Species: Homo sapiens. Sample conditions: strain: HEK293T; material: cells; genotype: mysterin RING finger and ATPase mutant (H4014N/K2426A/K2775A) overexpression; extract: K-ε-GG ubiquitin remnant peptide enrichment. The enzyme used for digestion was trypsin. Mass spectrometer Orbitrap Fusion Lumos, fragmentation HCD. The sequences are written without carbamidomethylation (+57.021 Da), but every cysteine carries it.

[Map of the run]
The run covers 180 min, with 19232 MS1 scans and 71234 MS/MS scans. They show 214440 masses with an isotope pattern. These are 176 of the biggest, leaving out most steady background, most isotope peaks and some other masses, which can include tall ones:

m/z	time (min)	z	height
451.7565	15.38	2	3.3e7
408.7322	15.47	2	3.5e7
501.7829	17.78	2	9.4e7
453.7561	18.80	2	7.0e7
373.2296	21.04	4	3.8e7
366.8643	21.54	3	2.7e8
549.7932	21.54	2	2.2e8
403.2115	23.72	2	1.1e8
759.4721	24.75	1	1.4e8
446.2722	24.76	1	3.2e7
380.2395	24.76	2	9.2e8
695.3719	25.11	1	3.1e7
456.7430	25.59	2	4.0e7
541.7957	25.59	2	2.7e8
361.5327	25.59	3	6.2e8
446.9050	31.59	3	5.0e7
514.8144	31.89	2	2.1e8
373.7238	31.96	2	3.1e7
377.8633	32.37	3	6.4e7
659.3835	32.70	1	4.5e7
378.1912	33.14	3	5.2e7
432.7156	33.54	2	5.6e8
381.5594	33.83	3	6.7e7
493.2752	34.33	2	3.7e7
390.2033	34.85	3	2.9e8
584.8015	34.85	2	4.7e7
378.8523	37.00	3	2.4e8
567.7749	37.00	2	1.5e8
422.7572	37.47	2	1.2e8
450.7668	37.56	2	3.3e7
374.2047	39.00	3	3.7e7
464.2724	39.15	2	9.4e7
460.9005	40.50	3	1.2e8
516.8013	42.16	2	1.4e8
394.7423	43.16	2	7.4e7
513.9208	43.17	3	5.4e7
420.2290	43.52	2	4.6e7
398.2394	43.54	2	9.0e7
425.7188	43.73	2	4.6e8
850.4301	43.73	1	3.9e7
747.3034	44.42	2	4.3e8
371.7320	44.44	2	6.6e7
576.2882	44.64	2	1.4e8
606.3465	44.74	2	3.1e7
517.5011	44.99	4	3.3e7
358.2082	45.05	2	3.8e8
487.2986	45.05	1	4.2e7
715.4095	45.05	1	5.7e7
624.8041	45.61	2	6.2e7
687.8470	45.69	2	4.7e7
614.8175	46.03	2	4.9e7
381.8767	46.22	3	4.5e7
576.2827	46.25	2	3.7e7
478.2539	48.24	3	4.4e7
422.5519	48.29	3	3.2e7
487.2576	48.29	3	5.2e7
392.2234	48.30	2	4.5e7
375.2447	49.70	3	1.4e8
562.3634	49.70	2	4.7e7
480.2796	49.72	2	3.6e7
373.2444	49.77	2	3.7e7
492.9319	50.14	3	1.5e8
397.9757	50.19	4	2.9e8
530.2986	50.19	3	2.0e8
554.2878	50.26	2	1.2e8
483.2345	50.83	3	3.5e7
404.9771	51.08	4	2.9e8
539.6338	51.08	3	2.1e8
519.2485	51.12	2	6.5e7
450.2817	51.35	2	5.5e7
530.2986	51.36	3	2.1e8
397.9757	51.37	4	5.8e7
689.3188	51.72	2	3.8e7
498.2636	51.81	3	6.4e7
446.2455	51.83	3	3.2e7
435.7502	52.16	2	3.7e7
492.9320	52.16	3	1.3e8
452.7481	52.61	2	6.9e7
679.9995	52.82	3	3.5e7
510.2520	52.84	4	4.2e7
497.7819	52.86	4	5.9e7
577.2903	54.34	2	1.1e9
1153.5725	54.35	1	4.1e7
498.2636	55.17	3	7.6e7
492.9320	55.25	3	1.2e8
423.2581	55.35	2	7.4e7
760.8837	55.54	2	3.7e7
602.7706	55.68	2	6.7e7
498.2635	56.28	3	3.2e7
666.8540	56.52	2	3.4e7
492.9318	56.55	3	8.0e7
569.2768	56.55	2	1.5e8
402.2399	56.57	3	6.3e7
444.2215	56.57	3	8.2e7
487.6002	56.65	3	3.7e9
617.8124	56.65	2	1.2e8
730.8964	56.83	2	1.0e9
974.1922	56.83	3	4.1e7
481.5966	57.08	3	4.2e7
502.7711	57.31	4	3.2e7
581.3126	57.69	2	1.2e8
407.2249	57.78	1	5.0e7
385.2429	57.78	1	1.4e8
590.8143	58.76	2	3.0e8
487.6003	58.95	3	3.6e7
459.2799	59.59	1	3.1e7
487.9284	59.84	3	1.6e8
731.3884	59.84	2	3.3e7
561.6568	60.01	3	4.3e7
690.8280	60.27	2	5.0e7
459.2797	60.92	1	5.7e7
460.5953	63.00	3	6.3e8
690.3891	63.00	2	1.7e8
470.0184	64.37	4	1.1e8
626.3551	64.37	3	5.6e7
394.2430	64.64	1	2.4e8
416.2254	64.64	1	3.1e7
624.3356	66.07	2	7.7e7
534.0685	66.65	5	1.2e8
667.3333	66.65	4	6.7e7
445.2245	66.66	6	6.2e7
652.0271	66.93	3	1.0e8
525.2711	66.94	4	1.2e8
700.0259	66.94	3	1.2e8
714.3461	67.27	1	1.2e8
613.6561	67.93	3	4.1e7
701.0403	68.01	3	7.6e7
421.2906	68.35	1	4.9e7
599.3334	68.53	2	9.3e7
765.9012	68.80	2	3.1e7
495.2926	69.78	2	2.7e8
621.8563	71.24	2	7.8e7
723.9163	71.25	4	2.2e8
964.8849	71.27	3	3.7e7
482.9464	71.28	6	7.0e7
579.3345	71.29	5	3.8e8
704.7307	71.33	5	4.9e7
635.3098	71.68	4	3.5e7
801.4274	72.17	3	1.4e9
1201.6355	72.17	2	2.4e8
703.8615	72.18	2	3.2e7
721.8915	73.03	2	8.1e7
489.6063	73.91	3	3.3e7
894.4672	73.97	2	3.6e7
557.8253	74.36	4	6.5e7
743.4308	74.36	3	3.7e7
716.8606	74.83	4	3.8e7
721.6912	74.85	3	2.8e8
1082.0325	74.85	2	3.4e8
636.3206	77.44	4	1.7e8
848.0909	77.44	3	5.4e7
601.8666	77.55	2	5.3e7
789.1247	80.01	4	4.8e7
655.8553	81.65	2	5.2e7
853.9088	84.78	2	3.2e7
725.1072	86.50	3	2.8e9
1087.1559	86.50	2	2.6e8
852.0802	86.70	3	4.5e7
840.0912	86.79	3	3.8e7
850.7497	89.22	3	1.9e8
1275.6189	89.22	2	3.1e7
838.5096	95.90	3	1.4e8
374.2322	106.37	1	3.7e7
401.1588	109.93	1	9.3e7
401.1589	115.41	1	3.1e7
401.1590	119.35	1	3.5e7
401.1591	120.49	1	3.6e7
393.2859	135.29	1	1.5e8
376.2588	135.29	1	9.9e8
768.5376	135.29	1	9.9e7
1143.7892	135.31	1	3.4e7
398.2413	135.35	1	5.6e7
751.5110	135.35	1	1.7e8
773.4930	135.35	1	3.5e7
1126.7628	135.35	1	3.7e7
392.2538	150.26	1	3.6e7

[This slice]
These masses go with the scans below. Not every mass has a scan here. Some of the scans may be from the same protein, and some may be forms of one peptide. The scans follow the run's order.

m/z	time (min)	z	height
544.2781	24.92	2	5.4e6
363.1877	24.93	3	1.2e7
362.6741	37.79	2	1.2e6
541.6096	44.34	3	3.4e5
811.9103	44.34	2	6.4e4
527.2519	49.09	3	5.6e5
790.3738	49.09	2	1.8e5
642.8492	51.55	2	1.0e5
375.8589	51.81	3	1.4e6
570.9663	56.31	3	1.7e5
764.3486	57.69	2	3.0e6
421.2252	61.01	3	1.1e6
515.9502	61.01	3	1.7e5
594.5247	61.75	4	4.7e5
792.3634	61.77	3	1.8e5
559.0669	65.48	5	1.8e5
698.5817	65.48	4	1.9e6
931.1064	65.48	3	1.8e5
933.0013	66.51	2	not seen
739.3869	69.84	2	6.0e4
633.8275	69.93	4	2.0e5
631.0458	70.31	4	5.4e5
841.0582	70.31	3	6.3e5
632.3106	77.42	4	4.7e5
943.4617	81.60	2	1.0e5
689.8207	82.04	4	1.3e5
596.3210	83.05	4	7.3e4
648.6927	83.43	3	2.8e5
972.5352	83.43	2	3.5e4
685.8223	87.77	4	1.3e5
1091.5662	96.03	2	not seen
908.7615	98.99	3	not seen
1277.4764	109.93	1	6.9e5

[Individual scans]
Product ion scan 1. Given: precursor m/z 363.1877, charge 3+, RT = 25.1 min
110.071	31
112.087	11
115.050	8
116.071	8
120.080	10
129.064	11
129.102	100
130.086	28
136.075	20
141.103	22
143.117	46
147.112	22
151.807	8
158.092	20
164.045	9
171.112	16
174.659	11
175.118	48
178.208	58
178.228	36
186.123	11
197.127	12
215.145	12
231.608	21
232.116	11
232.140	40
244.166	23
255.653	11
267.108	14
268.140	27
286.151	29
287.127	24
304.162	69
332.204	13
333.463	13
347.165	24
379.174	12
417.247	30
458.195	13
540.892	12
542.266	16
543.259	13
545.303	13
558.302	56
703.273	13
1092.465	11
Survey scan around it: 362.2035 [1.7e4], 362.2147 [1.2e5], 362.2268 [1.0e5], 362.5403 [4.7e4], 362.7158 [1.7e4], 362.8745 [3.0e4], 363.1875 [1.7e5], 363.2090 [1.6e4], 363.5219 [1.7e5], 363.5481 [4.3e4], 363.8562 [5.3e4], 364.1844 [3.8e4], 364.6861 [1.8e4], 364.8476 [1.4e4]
Assigned peaks:
m/z 175.118: y1
m/z 304.162: y2
m/z 417.247: y3
m/z 545.303: y4
m/z 286.151: b2
m/z 543.259: b4
m/z 158.092: y1-NH3
m/z 268.140: b2-H2O
m/z 542.266: internal-RQEQ
m/z 112.087: imm. R-NH3
Plausible peptides:
1) ERQEQLER, probability 0.90
Protein: Protein enabled homolog (ENAH, Q8N8S7)

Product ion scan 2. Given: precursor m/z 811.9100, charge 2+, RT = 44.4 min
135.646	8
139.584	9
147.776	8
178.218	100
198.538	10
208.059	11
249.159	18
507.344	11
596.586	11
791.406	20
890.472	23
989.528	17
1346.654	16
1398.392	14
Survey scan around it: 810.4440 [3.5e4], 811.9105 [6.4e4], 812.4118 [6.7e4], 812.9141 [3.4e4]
Assigned peaks:
m/z 791.406: y6
m/z 890.472: y7
m/z 989.528: y8
m/z 1346.654: y11
m/z 249.159: a2
Plausible peptides:
1) YIDNQVVSTK[GG]GER, probability 0.90
Protein: CUE domain-containing protein 2 (CUEDC2, Q9H467)

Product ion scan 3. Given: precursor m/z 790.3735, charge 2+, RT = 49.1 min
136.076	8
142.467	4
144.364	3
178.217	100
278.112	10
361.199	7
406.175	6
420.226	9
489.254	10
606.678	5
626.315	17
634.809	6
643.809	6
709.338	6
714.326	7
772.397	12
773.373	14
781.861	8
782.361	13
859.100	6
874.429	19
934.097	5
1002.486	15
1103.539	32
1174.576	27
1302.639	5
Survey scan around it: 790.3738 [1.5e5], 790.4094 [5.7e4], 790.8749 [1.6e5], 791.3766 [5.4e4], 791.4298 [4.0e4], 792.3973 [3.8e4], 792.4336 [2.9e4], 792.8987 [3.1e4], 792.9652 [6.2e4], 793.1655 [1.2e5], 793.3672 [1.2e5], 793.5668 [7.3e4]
Assigned peaks:
m/z 361.199: y2
m/z 489.254: y3
m/z 626.315: y4
m/z 773.373: y5
m/z 874.429: y6
m/z 1002.486: y7
m/z 1103.539: y8
m/z 1174.576: y9
m/z 1302.639: y10
m/z 278.112: b2
m/z 406.175: b3
m/z 781.861: p-NH3++
m/z 136.076: imm. Y
m/z 782.361: p-NH3++ M+1
Plausible peptides:
1) YNQATQTFHQWR, probability 0.99
Protein: Protein enabled homolog (ENAH, Q8N8S7)

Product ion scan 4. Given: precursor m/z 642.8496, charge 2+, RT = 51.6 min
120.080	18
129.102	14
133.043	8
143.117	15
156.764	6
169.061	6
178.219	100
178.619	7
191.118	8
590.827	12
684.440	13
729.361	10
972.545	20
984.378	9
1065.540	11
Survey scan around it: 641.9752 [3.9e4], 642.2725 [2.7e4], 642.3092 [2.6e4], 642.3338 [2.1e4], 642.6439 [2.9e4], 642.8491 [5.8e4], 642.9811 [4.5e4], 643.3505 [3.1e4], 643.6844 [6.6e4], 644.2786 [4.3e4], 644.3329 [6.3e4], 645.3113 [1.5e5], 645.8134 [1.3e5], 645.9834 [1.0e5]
Assigned peaks:
m/z 684.440: y6
m/z 972.545: y9
m/z 590.827: y11-NH3++
Plausible peptides:
1) SPQSNSPVLLSR, probability 0.60
2) anything else, probability 0.40
Protein: Abasic site processing protein HMCES (HMCES, Q96FZ2), if the peptide is right

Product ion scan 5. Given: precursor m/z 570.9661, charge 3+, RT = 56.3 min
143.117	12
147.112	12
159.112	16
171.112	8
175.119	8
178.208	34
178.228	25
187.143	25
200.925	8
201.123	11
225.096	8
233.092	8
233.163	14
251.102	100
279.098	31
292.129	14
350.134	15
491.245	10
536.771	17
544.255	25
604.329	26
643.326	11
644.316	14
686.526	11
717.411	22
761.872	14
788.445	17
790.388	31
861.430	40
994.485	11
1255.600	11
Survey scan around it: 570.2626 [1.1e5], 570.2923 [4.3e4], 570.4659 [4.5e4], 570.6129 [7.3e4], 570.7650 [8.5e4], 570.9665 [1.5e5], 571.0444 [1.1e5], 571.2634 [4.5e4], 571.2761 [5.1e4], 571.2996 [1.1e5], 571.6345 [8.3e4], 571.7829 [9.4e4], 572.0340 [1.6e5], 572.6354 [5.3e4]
Assigned peaks:
m/z 147.112: y1
m/z 491.245: y4
m/z 604.329: y5
m/z 717.411: y6
m/z 788.445: y7
m/z 187.143: a2
Plausible peptides:
1) TLSHPQQMALLDQTK, probability 0.90
Protein: Talin-1 (TLN1, Q9Y490)

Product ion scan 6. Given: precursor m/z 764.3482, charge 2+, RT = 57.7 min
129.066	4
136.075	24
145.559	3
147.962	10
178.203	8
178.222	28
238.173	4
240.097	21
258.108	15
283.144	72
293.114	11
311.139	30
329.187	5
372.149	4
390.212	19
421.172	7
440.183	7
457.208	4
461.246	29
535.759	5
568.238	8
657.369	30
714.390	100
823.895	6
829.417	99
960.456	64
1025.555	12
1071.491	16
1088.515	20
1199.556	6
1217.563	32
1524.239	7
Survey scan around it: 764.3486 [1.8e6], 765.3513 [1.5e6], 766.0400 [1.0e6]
Assigned peaks: -
Plausible peptides: unidentified

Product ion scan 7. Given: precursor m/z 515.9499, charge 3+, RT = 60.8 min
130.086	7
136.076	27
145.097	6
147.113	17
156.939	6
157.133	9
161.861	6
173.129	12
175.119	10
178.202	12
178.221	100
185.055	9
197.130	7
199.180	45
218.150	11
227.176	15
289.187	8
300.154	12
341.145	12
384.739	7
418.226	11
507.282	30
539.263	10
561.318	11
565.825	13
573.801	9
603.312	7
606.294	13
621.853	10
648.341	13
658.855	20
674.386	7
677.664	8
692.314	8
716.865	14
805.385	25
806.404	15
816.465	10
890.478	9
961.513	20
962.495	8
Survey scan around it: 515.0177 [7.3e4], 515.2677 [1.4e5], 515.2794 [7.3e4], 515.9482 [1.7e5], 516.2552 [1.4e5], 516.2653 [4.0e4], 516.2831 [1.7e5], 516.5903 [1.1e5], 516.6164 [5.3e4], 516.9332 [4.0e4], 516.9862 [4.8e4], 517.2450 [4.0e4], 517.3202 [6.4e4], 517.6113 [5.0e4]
Assigned peaks:
m/z 147.113: y1
m/z 218.150: y2
m/z 289.187: y3
m/z 145.097: y3++
m/z 418.226: y4
m/z 648.341: y6
m/z 890.478: y7
m/z 961.513: y8
m/z 227.176: b2
m/z 130.086: y1-NH3
m/z 199.180: a2
m/z 300.154: internal-LAD
Plausible peptides:
1) ILADATAK[GG]MVEAAK, probability 0.99
Protein: Talin-1 (TLN1, Q9Y490)

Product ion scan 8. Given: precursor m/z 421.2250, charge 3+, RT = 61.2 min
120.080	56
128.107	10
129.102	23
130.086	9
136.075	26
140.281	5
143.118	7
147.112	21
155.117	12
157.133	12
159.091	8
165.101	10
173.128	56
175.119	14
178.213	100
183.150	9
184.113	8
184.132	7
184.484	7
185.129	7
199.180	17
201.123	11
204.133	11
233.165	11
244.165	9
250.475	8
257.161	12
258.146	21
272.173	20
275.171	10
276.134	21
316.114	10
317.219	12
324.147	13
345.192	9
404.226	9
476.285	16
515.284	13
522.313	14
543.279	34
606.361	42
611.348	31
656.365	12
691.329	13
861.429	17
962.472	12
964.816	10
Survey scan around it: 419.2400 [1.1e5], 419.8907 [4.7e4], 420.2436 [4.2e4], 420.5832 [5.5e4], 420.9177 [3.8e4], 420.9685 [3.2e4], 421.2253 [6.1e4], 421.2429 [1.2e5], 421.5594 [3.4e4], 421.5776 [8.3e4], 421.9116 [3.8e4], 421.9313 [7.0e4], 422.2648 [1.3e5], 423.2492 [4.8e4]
Assigned peaks:
m/z 147.112: y1
m/z 691.329: y5
m/z 861.429: y7
m/z 962.472: y8
m/z 201.123: b2
m/z 129.102: y1-H2O
m/z 130.086: y1-NH3
m/z 173.128: a2
m/z 258.146: internal-VTG
m/z 120.080: imm. F
Plausible peptides:
1) TVVTGIEMFHK, probability 0.75
2) anything else, probability 0.25
Protein: Elongation factor Tu, mitochondrial (TUFM, P49411), if the peptide is right

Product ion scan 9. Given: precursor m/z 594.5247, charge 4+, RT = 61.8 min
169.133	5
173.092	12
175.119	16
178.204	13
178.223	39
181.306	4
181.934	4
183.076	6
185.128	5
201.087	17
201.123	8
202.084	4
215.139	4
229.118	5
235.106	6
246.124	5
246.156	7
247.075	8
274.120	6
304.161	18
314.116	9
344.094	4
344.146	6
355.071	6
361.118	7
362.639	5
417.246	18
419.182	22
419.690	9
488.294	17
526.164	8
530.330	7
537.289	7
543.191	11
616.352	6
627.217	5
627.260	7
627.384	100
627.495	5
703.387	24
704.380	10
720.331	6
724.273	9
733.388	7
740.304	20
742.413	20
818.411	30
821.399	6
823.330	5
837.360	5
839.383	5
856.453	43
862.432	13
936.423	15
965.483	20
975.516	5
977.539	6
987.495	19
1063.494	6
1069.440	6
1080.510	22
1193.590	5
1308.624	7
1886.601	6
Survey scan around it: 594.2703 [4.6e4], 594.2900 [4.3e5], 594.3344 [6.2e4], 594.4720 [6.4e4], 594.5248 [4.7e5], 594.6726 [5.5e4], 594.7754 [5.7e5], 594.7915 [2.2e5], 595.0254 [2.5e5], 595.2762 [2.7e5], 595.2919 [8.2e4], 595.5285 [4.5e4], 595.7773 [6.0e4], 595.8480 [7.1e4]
Assigned peaks:
m/z 175.119: y1
m/z 246.156: y2
m/z 488.294: y3
m/z 616.352: y4
m/z 703.387: y5
m/z 818.411: y6
m/z 965.483: y7
m/z 1080.510: y8
m/z 1193.590: y9
m/z 1308.624: y10
m/z 720.331: y11++
m/z 185.128: b2
m/z 740.304: b6
m/z 837.360: b7
m/z 419.182: b7++
m/z 936.423: b8
m/z 344.146: internal-DLD
Plausible peptides:
1) IACHEEPVMDLDFDSQK[GG]AR, probability 0.99
Protein: Guanine nucleotide-binding protein subunit beta-like protein 1 (GNB1L, Q9BYB4)
Likely interfering peptide: EAMNDPLLER/2 at m/z 594.29, with b2 201.087, y2 304.161, y3 417.246, y4 530.330, y5 627.384, y6 742.413, y7 856.453, y8 987.495

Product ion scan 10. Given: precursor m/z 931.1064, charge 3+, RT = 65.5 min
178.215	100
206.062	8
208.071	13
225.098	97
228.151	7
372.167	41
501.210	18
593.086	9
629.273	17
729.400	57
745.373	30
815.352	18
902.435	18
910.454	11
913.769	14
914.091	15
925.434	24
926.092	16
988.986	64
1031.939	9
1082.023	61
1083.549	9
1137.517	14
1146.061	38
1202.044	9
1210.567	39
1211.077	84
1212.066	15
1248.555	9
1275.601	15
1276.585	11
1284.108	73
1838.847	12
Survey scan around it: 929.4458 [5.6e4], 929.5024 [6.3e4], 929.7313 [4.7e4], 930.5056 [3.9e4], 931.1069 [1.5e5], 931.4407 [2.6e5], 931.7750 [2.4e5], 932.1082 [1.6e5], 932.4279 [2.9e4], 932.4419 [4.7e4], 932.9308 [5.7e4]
Assigned peaks:
m/z 729.400: y5
m/z 745.373: y11++
m/z 988.986: y16++
m/z 1082.023: y17++
m/z 1146.061: y18++
m/z 1210.567: y19++
m/z 1284.108: y20++
m/z 225.098: b2
m/z 372.167: b3
m/z 501.210: b4
m/z 629.273: b5
m/z 815.352: b6
m/z 1137.517: b19++
m/z 1202.044: y19-NH3++
m/z 1275.601: y20-NH3++
m/z 925.434: p-NH3+++
m/z 1211.077: y19++ M+1
Plausible peptides:
1) SHFEQWGTLTDCVVMRDPNTK[GG]R, probability 0.90
Protein: Heterogeneous nuclear ribonucleoprotein A1 (HNRNPA1, P09651) (or a close relative)

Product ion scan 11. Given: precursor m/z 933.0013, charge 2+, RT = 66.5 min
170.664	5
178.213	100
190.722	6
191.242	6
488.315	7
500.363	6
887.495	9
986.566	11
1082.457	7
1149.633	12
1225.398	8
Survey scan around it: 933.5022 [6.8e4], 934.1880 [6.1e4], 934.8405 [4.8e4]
Assigned peaks:
m/z 887.495: y8
m/z 986.566: y9
m/z 1149.633: y10
Plausible peptides:
1) ITQMK[GG]YVTDVGVLQR, probability 0.60
2) anything else, probability 0.40
Protein: Cell division control protein 45 homolog (CDC45, O75419), if the peptide is right

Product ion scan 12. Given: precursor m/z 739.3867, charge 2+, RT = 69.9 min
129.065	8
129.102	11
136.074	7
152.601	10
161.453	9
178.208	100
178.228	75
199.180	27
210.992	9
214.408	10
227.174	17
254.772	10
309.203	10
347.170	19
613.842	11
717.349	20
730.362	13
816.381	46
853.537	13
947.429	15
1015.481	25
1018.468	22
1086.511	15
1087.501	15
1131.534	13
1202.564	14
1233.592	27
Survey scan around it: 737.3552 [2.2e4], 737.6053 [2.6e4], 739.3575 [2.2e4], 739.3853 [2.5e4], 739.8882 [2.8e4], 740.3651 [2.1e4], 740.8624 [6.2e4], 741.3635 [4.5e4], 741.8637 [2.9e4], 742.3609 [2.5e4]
Assigned peaks: -
Plausible peptides: no peptide assigned

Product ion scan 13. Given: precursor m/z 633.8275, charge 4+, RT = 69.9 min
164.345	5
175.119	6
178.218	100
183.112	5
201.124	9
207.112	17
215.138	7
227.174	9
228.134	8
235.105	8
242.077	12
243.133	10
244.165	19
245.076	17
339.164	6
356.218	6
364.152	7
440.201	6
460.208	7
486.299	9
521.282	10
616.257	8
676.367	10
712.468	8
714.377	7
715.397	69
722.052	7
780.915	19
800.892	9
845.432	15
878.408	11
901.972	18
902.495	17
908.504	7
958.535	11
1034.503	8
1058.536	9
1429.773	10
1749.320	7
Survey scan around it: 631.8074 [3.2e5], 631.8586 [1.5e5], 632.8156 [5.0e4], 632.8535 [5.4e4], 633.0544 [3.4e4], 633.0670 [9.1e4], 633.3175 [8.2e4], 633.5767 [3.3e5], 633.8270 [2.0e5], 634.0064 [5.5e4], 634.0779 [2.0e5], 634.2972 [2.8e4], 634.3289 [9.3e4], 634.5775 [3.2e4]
Assigned peaks:
m/z 244.165: y2
m/z 486.299: y3
m/z 1429.773: y12
m/z 715.397: y12++
m/z 780.915: y13++
m/z 845.432: y14++
m/z 901.972: y15++
m/z 958.535: y16++
m/z 616.257: b6
m/z 242.077: b3-H2O
m/z 356.218: internal-ILE
Plausible peptides:
1) GSDEVQILEMPSKTSVCALK[GG]PK isolated at M+1, probability 0.85
2) anything else, probability 0.15
Protein: Guanine nucleotide-binding protein subunit beta-like protein 1 (GNB1L, Q9BYB4)

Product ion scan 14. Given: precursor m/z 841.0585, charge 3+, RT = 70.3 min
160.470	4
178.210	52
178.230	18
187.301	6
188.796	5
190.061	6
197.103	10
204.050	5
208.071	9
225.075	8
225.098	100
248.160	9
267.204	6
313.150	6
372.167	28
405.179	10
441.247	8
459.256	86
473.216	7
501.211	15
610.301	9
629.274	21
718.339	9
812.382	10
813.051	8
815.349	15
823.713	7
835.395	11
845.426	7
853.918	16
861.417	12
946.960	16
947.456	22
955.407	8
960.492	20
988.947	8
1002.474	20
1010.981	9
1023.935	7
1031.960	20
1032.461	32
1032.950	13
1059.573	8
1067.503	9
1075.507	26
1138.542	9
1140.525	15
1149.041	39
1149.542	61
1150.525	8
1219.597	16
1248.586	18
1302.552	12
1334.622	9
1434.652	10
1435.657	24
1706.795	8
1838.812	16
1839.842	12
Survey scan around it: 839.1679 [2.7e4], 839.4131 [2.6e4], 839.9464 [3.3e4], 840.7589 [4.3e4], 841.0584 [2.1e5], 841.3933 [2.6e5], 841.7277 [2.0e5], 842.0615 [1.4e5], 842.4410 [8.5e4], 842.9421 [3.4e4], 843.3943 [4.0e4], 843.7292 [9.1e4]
Relative to scan 10, this peptide measures about 270.14 Da lighter. Recurring here: scan 10's b2, b3, b4, b5 and b6. Shifted by that mass, divided by the ion's charge: scan 10's y5 to 459.256 (y4 here), y11++ to 610.301 (y10++ here), y16++ to 853.918 (y15++ here), y17++ to 946.960 (y16++ here), y18++ to 1010.981 (y17++ here).
Assigned peaks:
m/z 248.160: y2
m/z 459.256: y4
m/z 861.417: y7
m/z 960.492: y8
m/z 1059.573: y9
m/z 1219.597: y10
m/z 610.301: y10++
m/z 1334.622: y11
m/z 1435.657: y12
m/z 718.339: y12++
m/z 853.918: y15++
m/z 946.960: y16++
m/z 1010.981: y17++
m/z 1075.507: y18++
m/z 1149.041: y19++
m/z 225.098: b2
m/z 372.167: b3
m/z 501.211: b4
m/z 629.274: b5
m/z 815.349: b6
m/z 1031.960: b17++
m/z 441.247: y4-H2O
m/z 1002.474: y17-NH3++
m/z 1140.525: y19-NH3++
m/z 955.407: b8-H2O
m/z 197.103: a2
m/z 473.216: a4
m/z 835.395: p-NH3+++
m/z 313.150: internal-PNT
m/z 405.179: internal-FEQ
m/z 947.456: y16++ M+1
m/z 1032.461: b17++ M+1
m/z 1149.542: y19++ M+1
Plausible peptides:
1) SHFEQWGTLTDCVVMRDPNTK, probability 0.99
Protein: Heterogeneous nuclear ribonucleoprotein A1 (HNRNPA1, P09651) (or a close relative)

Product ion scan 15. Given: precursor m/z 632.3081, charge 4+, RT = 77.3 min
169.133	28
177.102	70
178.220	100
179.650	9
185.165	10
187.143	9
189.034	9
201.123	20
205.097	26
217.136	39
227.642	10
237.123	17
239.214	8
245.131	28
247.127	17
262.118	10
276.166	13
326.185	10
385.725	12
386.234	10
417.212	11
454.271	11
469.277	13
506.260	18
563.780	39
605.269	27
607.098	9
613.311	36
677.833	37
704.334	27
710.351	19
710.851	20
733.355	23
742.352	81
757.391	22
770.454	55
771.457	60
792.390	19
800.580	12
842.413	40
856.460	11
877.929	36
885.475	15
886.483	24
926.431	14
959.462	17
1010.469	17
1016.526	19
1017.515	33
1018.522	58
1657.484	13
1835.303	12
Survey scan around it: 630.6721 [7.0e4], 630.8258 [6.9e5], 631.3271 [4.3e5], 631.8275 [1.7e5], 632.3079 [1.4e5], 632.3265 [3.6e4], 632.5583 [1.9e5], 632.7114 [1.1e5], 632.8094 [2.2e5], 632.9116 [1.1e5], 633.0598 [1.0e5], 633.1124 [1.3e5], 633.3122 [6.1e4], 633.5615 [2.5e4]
Assigned peaks:
m/z 506.260: y9++
m/z 563.780: y10++
m/z 613.311: y11++
m/z 677.833: y12++
m/z 742.352: y13++
m/z 842.413: y15++
m/z 877.929: y16++
m/z 959.462: y17++
m/z 205.097: b2
m/z 262.118: b3
m/z 710.351: y13-CH4SO++
m/z 733.355: y13-H2O++
m/z 177.102: a2
m/z 710.851: y13-CH4SO++ M+1
Plausible peptides:
1) GFGFVTYATVEEVDAAM[Oxidation]NARPHK, probability 0.90
Protein: Heterogeneous nuclear ribonucleoprotein A1 (HNRNPA1, P09651) (or a close relative)

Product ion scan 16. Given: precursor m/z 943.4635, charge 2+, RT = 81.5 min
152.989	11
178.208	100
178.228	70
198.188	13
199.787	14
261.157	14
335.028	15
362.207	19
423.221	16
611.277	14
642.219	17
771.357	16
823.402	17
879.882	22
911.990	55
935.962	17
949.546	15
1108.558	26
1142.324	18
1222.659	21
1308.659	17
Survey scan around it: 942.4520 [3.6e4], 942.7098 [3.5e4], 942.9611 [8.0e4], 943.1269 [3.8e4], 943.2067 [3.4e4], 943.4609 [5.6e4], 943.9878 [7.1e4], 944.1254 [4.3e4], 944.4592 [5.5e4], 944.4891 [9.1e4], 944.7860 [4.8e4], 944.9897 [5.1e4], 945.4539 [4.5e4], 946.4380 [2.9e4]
Assigned peaks: -
Plausible peptides: unassigned

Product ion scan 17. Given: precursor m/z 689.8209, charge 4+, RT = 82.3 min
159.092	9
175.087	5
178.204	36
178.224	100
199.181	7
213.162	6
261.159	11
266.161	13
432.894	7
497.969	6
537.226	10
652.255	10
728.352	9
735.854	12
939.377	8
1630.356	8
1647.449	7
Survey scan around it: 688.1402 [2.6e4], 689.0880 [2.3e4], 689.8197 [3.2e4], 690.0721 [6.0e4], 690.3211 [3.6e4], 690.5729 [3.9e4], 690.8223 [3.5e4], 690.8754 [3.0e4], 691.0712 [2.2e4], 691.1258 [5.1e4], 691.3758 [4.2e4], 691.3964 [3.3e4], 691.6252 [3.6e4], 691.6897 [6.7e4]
Assigned peaks:
m/z 537.226: y4
m/z 652.255: y5
m/z 939.377: y7
m/z 266.161: b2
m/z 735.854: b12++
m/z 159.092: imm. W
Plausible peptides:
1) HKPFVSHFM[Oxidation]PVM[Oxidation]FSLTWDMACR, probability 0.60
2) anything else, probability 0.40
Protein: Elongation factor Tu, mitochondrial (TUFM, P49411), if the peptide is right

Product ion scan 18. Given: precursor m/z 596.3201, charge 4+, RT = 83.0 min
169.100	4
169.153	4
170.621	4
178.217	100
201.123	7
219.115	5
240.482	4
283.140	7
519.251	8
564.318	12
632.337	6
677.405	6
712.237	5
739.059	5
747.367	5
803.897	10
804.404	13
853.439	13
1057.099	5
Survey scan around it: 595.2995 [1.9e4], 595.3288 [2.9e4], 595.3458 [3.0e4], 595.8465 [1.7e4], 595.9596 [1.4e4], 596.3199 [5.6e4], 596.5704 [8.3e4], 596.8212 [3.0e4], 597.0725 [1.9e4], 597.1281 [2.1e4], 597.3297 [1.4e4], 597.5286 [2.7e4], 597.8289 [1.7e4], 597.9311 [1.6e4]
Assigned peaks:
m/z 519.251: y5
m/z 632.337: y6
m/z 747.367: y7
m/z 803.897: y13++
m/z 853.439: y14++
m/z 169.100: b2
m/z 564.318: b6
m/z 677.405: b7
m/z 283.140: internal-PGQ
m/z 804.404: y13++ M+1
Plausible peptides:
1) PAPGQLLVSK[GG]FHFVDLAGSER, probability 0.90
Protein: Kinesin-like protein KIF7 (KIF7, Q2M1P5)

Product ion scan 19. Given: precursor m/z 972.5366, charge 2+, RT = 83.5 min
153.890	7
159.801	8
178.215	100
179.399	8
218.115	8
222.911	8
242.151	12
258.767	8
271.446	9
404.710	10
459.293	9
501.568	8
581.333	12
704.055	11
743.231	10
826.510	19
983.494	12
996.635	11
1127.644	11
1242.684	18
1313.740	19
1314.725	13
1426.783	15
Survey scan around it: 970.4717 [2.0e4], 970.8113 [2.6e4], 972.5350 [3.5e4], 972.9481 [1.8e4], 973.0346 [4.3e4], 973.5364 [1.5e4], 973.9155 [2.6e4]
Assigned peaks:
m/z 826.510: y6
m/z 996.635: y8
m/z 1127.644: y9
m/z 1242.684: y10
m/z 1313.740: y11
m/z 1426.783: y12
m/z 242.151: b2
Plausible peptides:
1) LQEFLADMGLPLK[GG]QVK, probability 0.85
2) anything else, probability 0.15
Protein: Cell division control protein 45 homolog (CDC45, O75419)

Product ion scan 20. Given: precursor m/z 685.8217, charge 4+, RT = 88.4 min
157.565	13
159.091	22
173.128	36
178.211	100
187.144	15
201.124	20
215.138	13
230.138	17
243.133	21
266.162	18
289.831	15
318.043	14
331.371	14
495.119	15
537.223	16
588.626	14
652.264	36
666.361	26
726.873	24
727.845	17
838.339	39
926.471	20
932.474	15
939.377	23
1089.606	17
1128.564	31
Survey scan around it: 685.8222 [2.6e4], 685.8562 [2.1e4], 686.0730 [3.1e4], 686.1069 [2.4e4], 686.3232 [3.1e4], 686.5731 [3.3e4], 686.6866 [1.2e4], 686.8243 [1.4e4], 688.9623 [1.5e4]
Assigned peaks:
m/z 537.223: y4
m/z 652.264: y5
m/z 838.339: y6
m/z 939.377: y7
m/z 266.162: b2
m/z 727.845: b12++
m/z 159.091: imm. W
Plausible peptides:
1) HKPFVSHFM[Oxidation]PVMFSLTWDMACR, probability 0.45
2) HKPFVSHFMPVM[Oxidation]FSLTWDMACR, probability 0.45
Protein: Elongation factor Tu, mitochondrial (TUFM, P49411)

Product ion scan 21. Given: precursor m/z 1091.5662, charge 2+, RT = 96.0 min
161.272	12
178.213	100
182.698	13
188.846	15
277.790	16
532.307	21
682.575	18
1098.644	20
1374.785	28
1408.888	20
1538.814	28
Assigned peaks:
m/z 532.307: y6
m/z 1098.644: y12
m/z 1374.785: y14
Plausible peptides:
1) VSQMAQYFEPLTLAAVGAASK, probability 0.60
2) anything else, probability 0.40
Protein: Talin-1 (TLN1, Q9Y490), if the peptide is right

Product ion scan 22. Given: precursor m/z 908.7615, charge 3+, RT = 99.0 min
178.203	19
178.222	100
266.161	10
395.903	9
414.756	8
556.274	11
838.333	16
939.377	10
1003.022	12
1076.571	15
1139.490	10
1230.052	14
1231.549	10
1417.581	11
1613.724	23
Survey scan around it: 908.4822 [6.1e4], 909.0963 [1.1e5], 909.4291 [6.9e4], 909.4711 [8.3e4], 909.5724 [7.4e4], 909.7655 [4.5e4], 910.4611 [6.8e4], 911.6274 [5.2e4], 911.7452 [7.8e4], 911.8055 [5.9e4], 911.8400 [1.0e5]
Assigned peaks:
m/z 838.333: y6
m/z 939.377: y7
m/z 1139.490: y9
m/z 1417.581: y11
m/z 1613.724: y13
m/z 1230.052: y20++
m/z 266.161: b2
m/z 556.274: b9++
Plausible peptides:
1) HKPFVSHFMPVMFSLTWDMACR, probability 0.90
Protein: Elongation factor Tu, mitochondrial (TUFM, P49411)

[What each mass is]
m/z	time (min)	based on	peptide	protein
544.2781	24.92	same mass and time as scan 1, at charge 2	ERQEQLER	ENAH
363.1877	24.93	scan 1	ERQEQLER	ENAH
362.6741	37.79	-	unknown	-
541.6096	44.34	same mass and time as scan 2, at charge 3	YIDNQVVSTK[GG]GER	CUEDC2
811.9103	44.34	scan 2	YIDNQVVSTK[GG]GER	CUEDC2
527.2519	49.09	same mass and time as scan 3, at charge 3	YNQATQTFHQWR	ENAH
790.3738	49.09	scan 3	YNQATQTFHQWR	ENAH
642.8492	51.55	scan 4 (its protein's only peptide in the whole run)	SPQSNSPVLLSR (uncertain)	HMCES, if the peptide is right (rests on one peptide)
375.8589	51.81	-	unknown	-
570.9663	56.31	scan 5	TLSHPQQMALLDQTK	TLN1
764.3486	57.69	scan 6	unknown	-
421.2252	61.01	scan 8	TVVTGIEMFHK (uncertain)	TUFM, if the peptide is right
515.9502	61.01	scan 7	ILADATAK[GG]MVEAAK	TLN1
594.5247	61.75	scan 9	IACHEEPVMDLDFDSQK[GG]AR	GNB1L
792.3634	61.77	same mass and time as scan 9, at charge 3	IACHEEPVMDLDFDSQK[GG]AR	GNB1L
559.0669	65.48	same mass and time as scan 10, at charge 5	SHFEQWGTLTDCVVMRDPNTK[GG]R	HNRNPA1 (or a close relative)
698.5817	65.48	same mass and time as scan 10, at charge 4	SHFEQWGTLTDCVVMRDPNTK[GG]R	HNRNPA1 (or a close relative)
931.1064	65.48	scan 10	SHFEQWGTLTDCVVMRDPNTK[GG]R	HNRNPA1 (or a close relative)
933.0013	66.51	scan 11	ITQMK[GG]YVTDVGVLQR (uncertain)	CDC45, if the peptide is right
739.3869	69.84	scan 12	unknown	-
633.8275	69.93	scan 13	GSDEVQILEMPSKTSVCALK[GG]PK isolated at M+1	GNB1L
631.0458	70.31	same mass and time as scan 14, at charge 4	SHFEQWGTLTDCVVMRDPNTK	HNRNPA1 (or a close relative)
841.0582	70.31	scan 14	SHFEQWGTLTDCVVMRDPNTK	HNRNPA1 (or a close relative)
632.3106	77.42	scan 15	GFGFVTYATVEEVDAAM[Oxidation]NARPHK	HNRNPA1 (or a close relative)
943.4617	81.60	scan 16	unknown	-
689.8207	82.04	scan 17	HKPFVSHFM[Oxidation]PVM[Oxidation]FSLTWDMACR (uncertain)	TUFM, if the peptide is right
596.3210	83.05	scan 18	PAPGQLLVSK[GG]FHFVDLAGSER	KIF7
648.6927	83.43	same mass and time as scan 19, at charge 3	LQEFLADMGLPLK[GG]QVK	CDC45
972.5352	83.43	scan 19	LQEFLADMGLPLK[GG]QVK	CDC45
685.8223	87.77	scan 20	HKPFVSHFM[Oxidation]PVMFSLTWDMACR (site uncertain)	TUFM
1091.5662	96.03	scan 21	VSQMAQYFEPLTLAAVGAASK (uncertain)	TLN1, if the peptide is right
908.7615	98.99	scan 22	HKPFVSHFMPVMFSLTWDMACR	TUFM
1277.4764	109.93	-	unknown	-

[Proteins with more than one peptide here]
- Scans 1 and 3: 2 peptides of Protein enabled homolog (ENAH, Q8N8S7). These scans cover residues 70-81 and 246-253 of its 591 residues.
- Scans 5 and 7: 2 peptides of Talin-1 (TLN1, Q9Y490). These scans cover residues 862-875 and 1752-1766 of its 2541 residues. Scan 21 may belong here too.
- Scans 9 and 13: 2 peptides of Guanine nucleotide-binding protein subunit beta-like protein 1 (GNB1L, Q9BYB4). These scans cover residues 136-157 and 204-222 of its 327 residues.
- Scans 10, 14 and 15: 3 peptides of Heterogeneous nuclear ribonucleoprotein A1 (HNRNPA1, P09651). These scans cover residues 32-53 and 56-78 of its 372 residues. Each could also come from a close relative.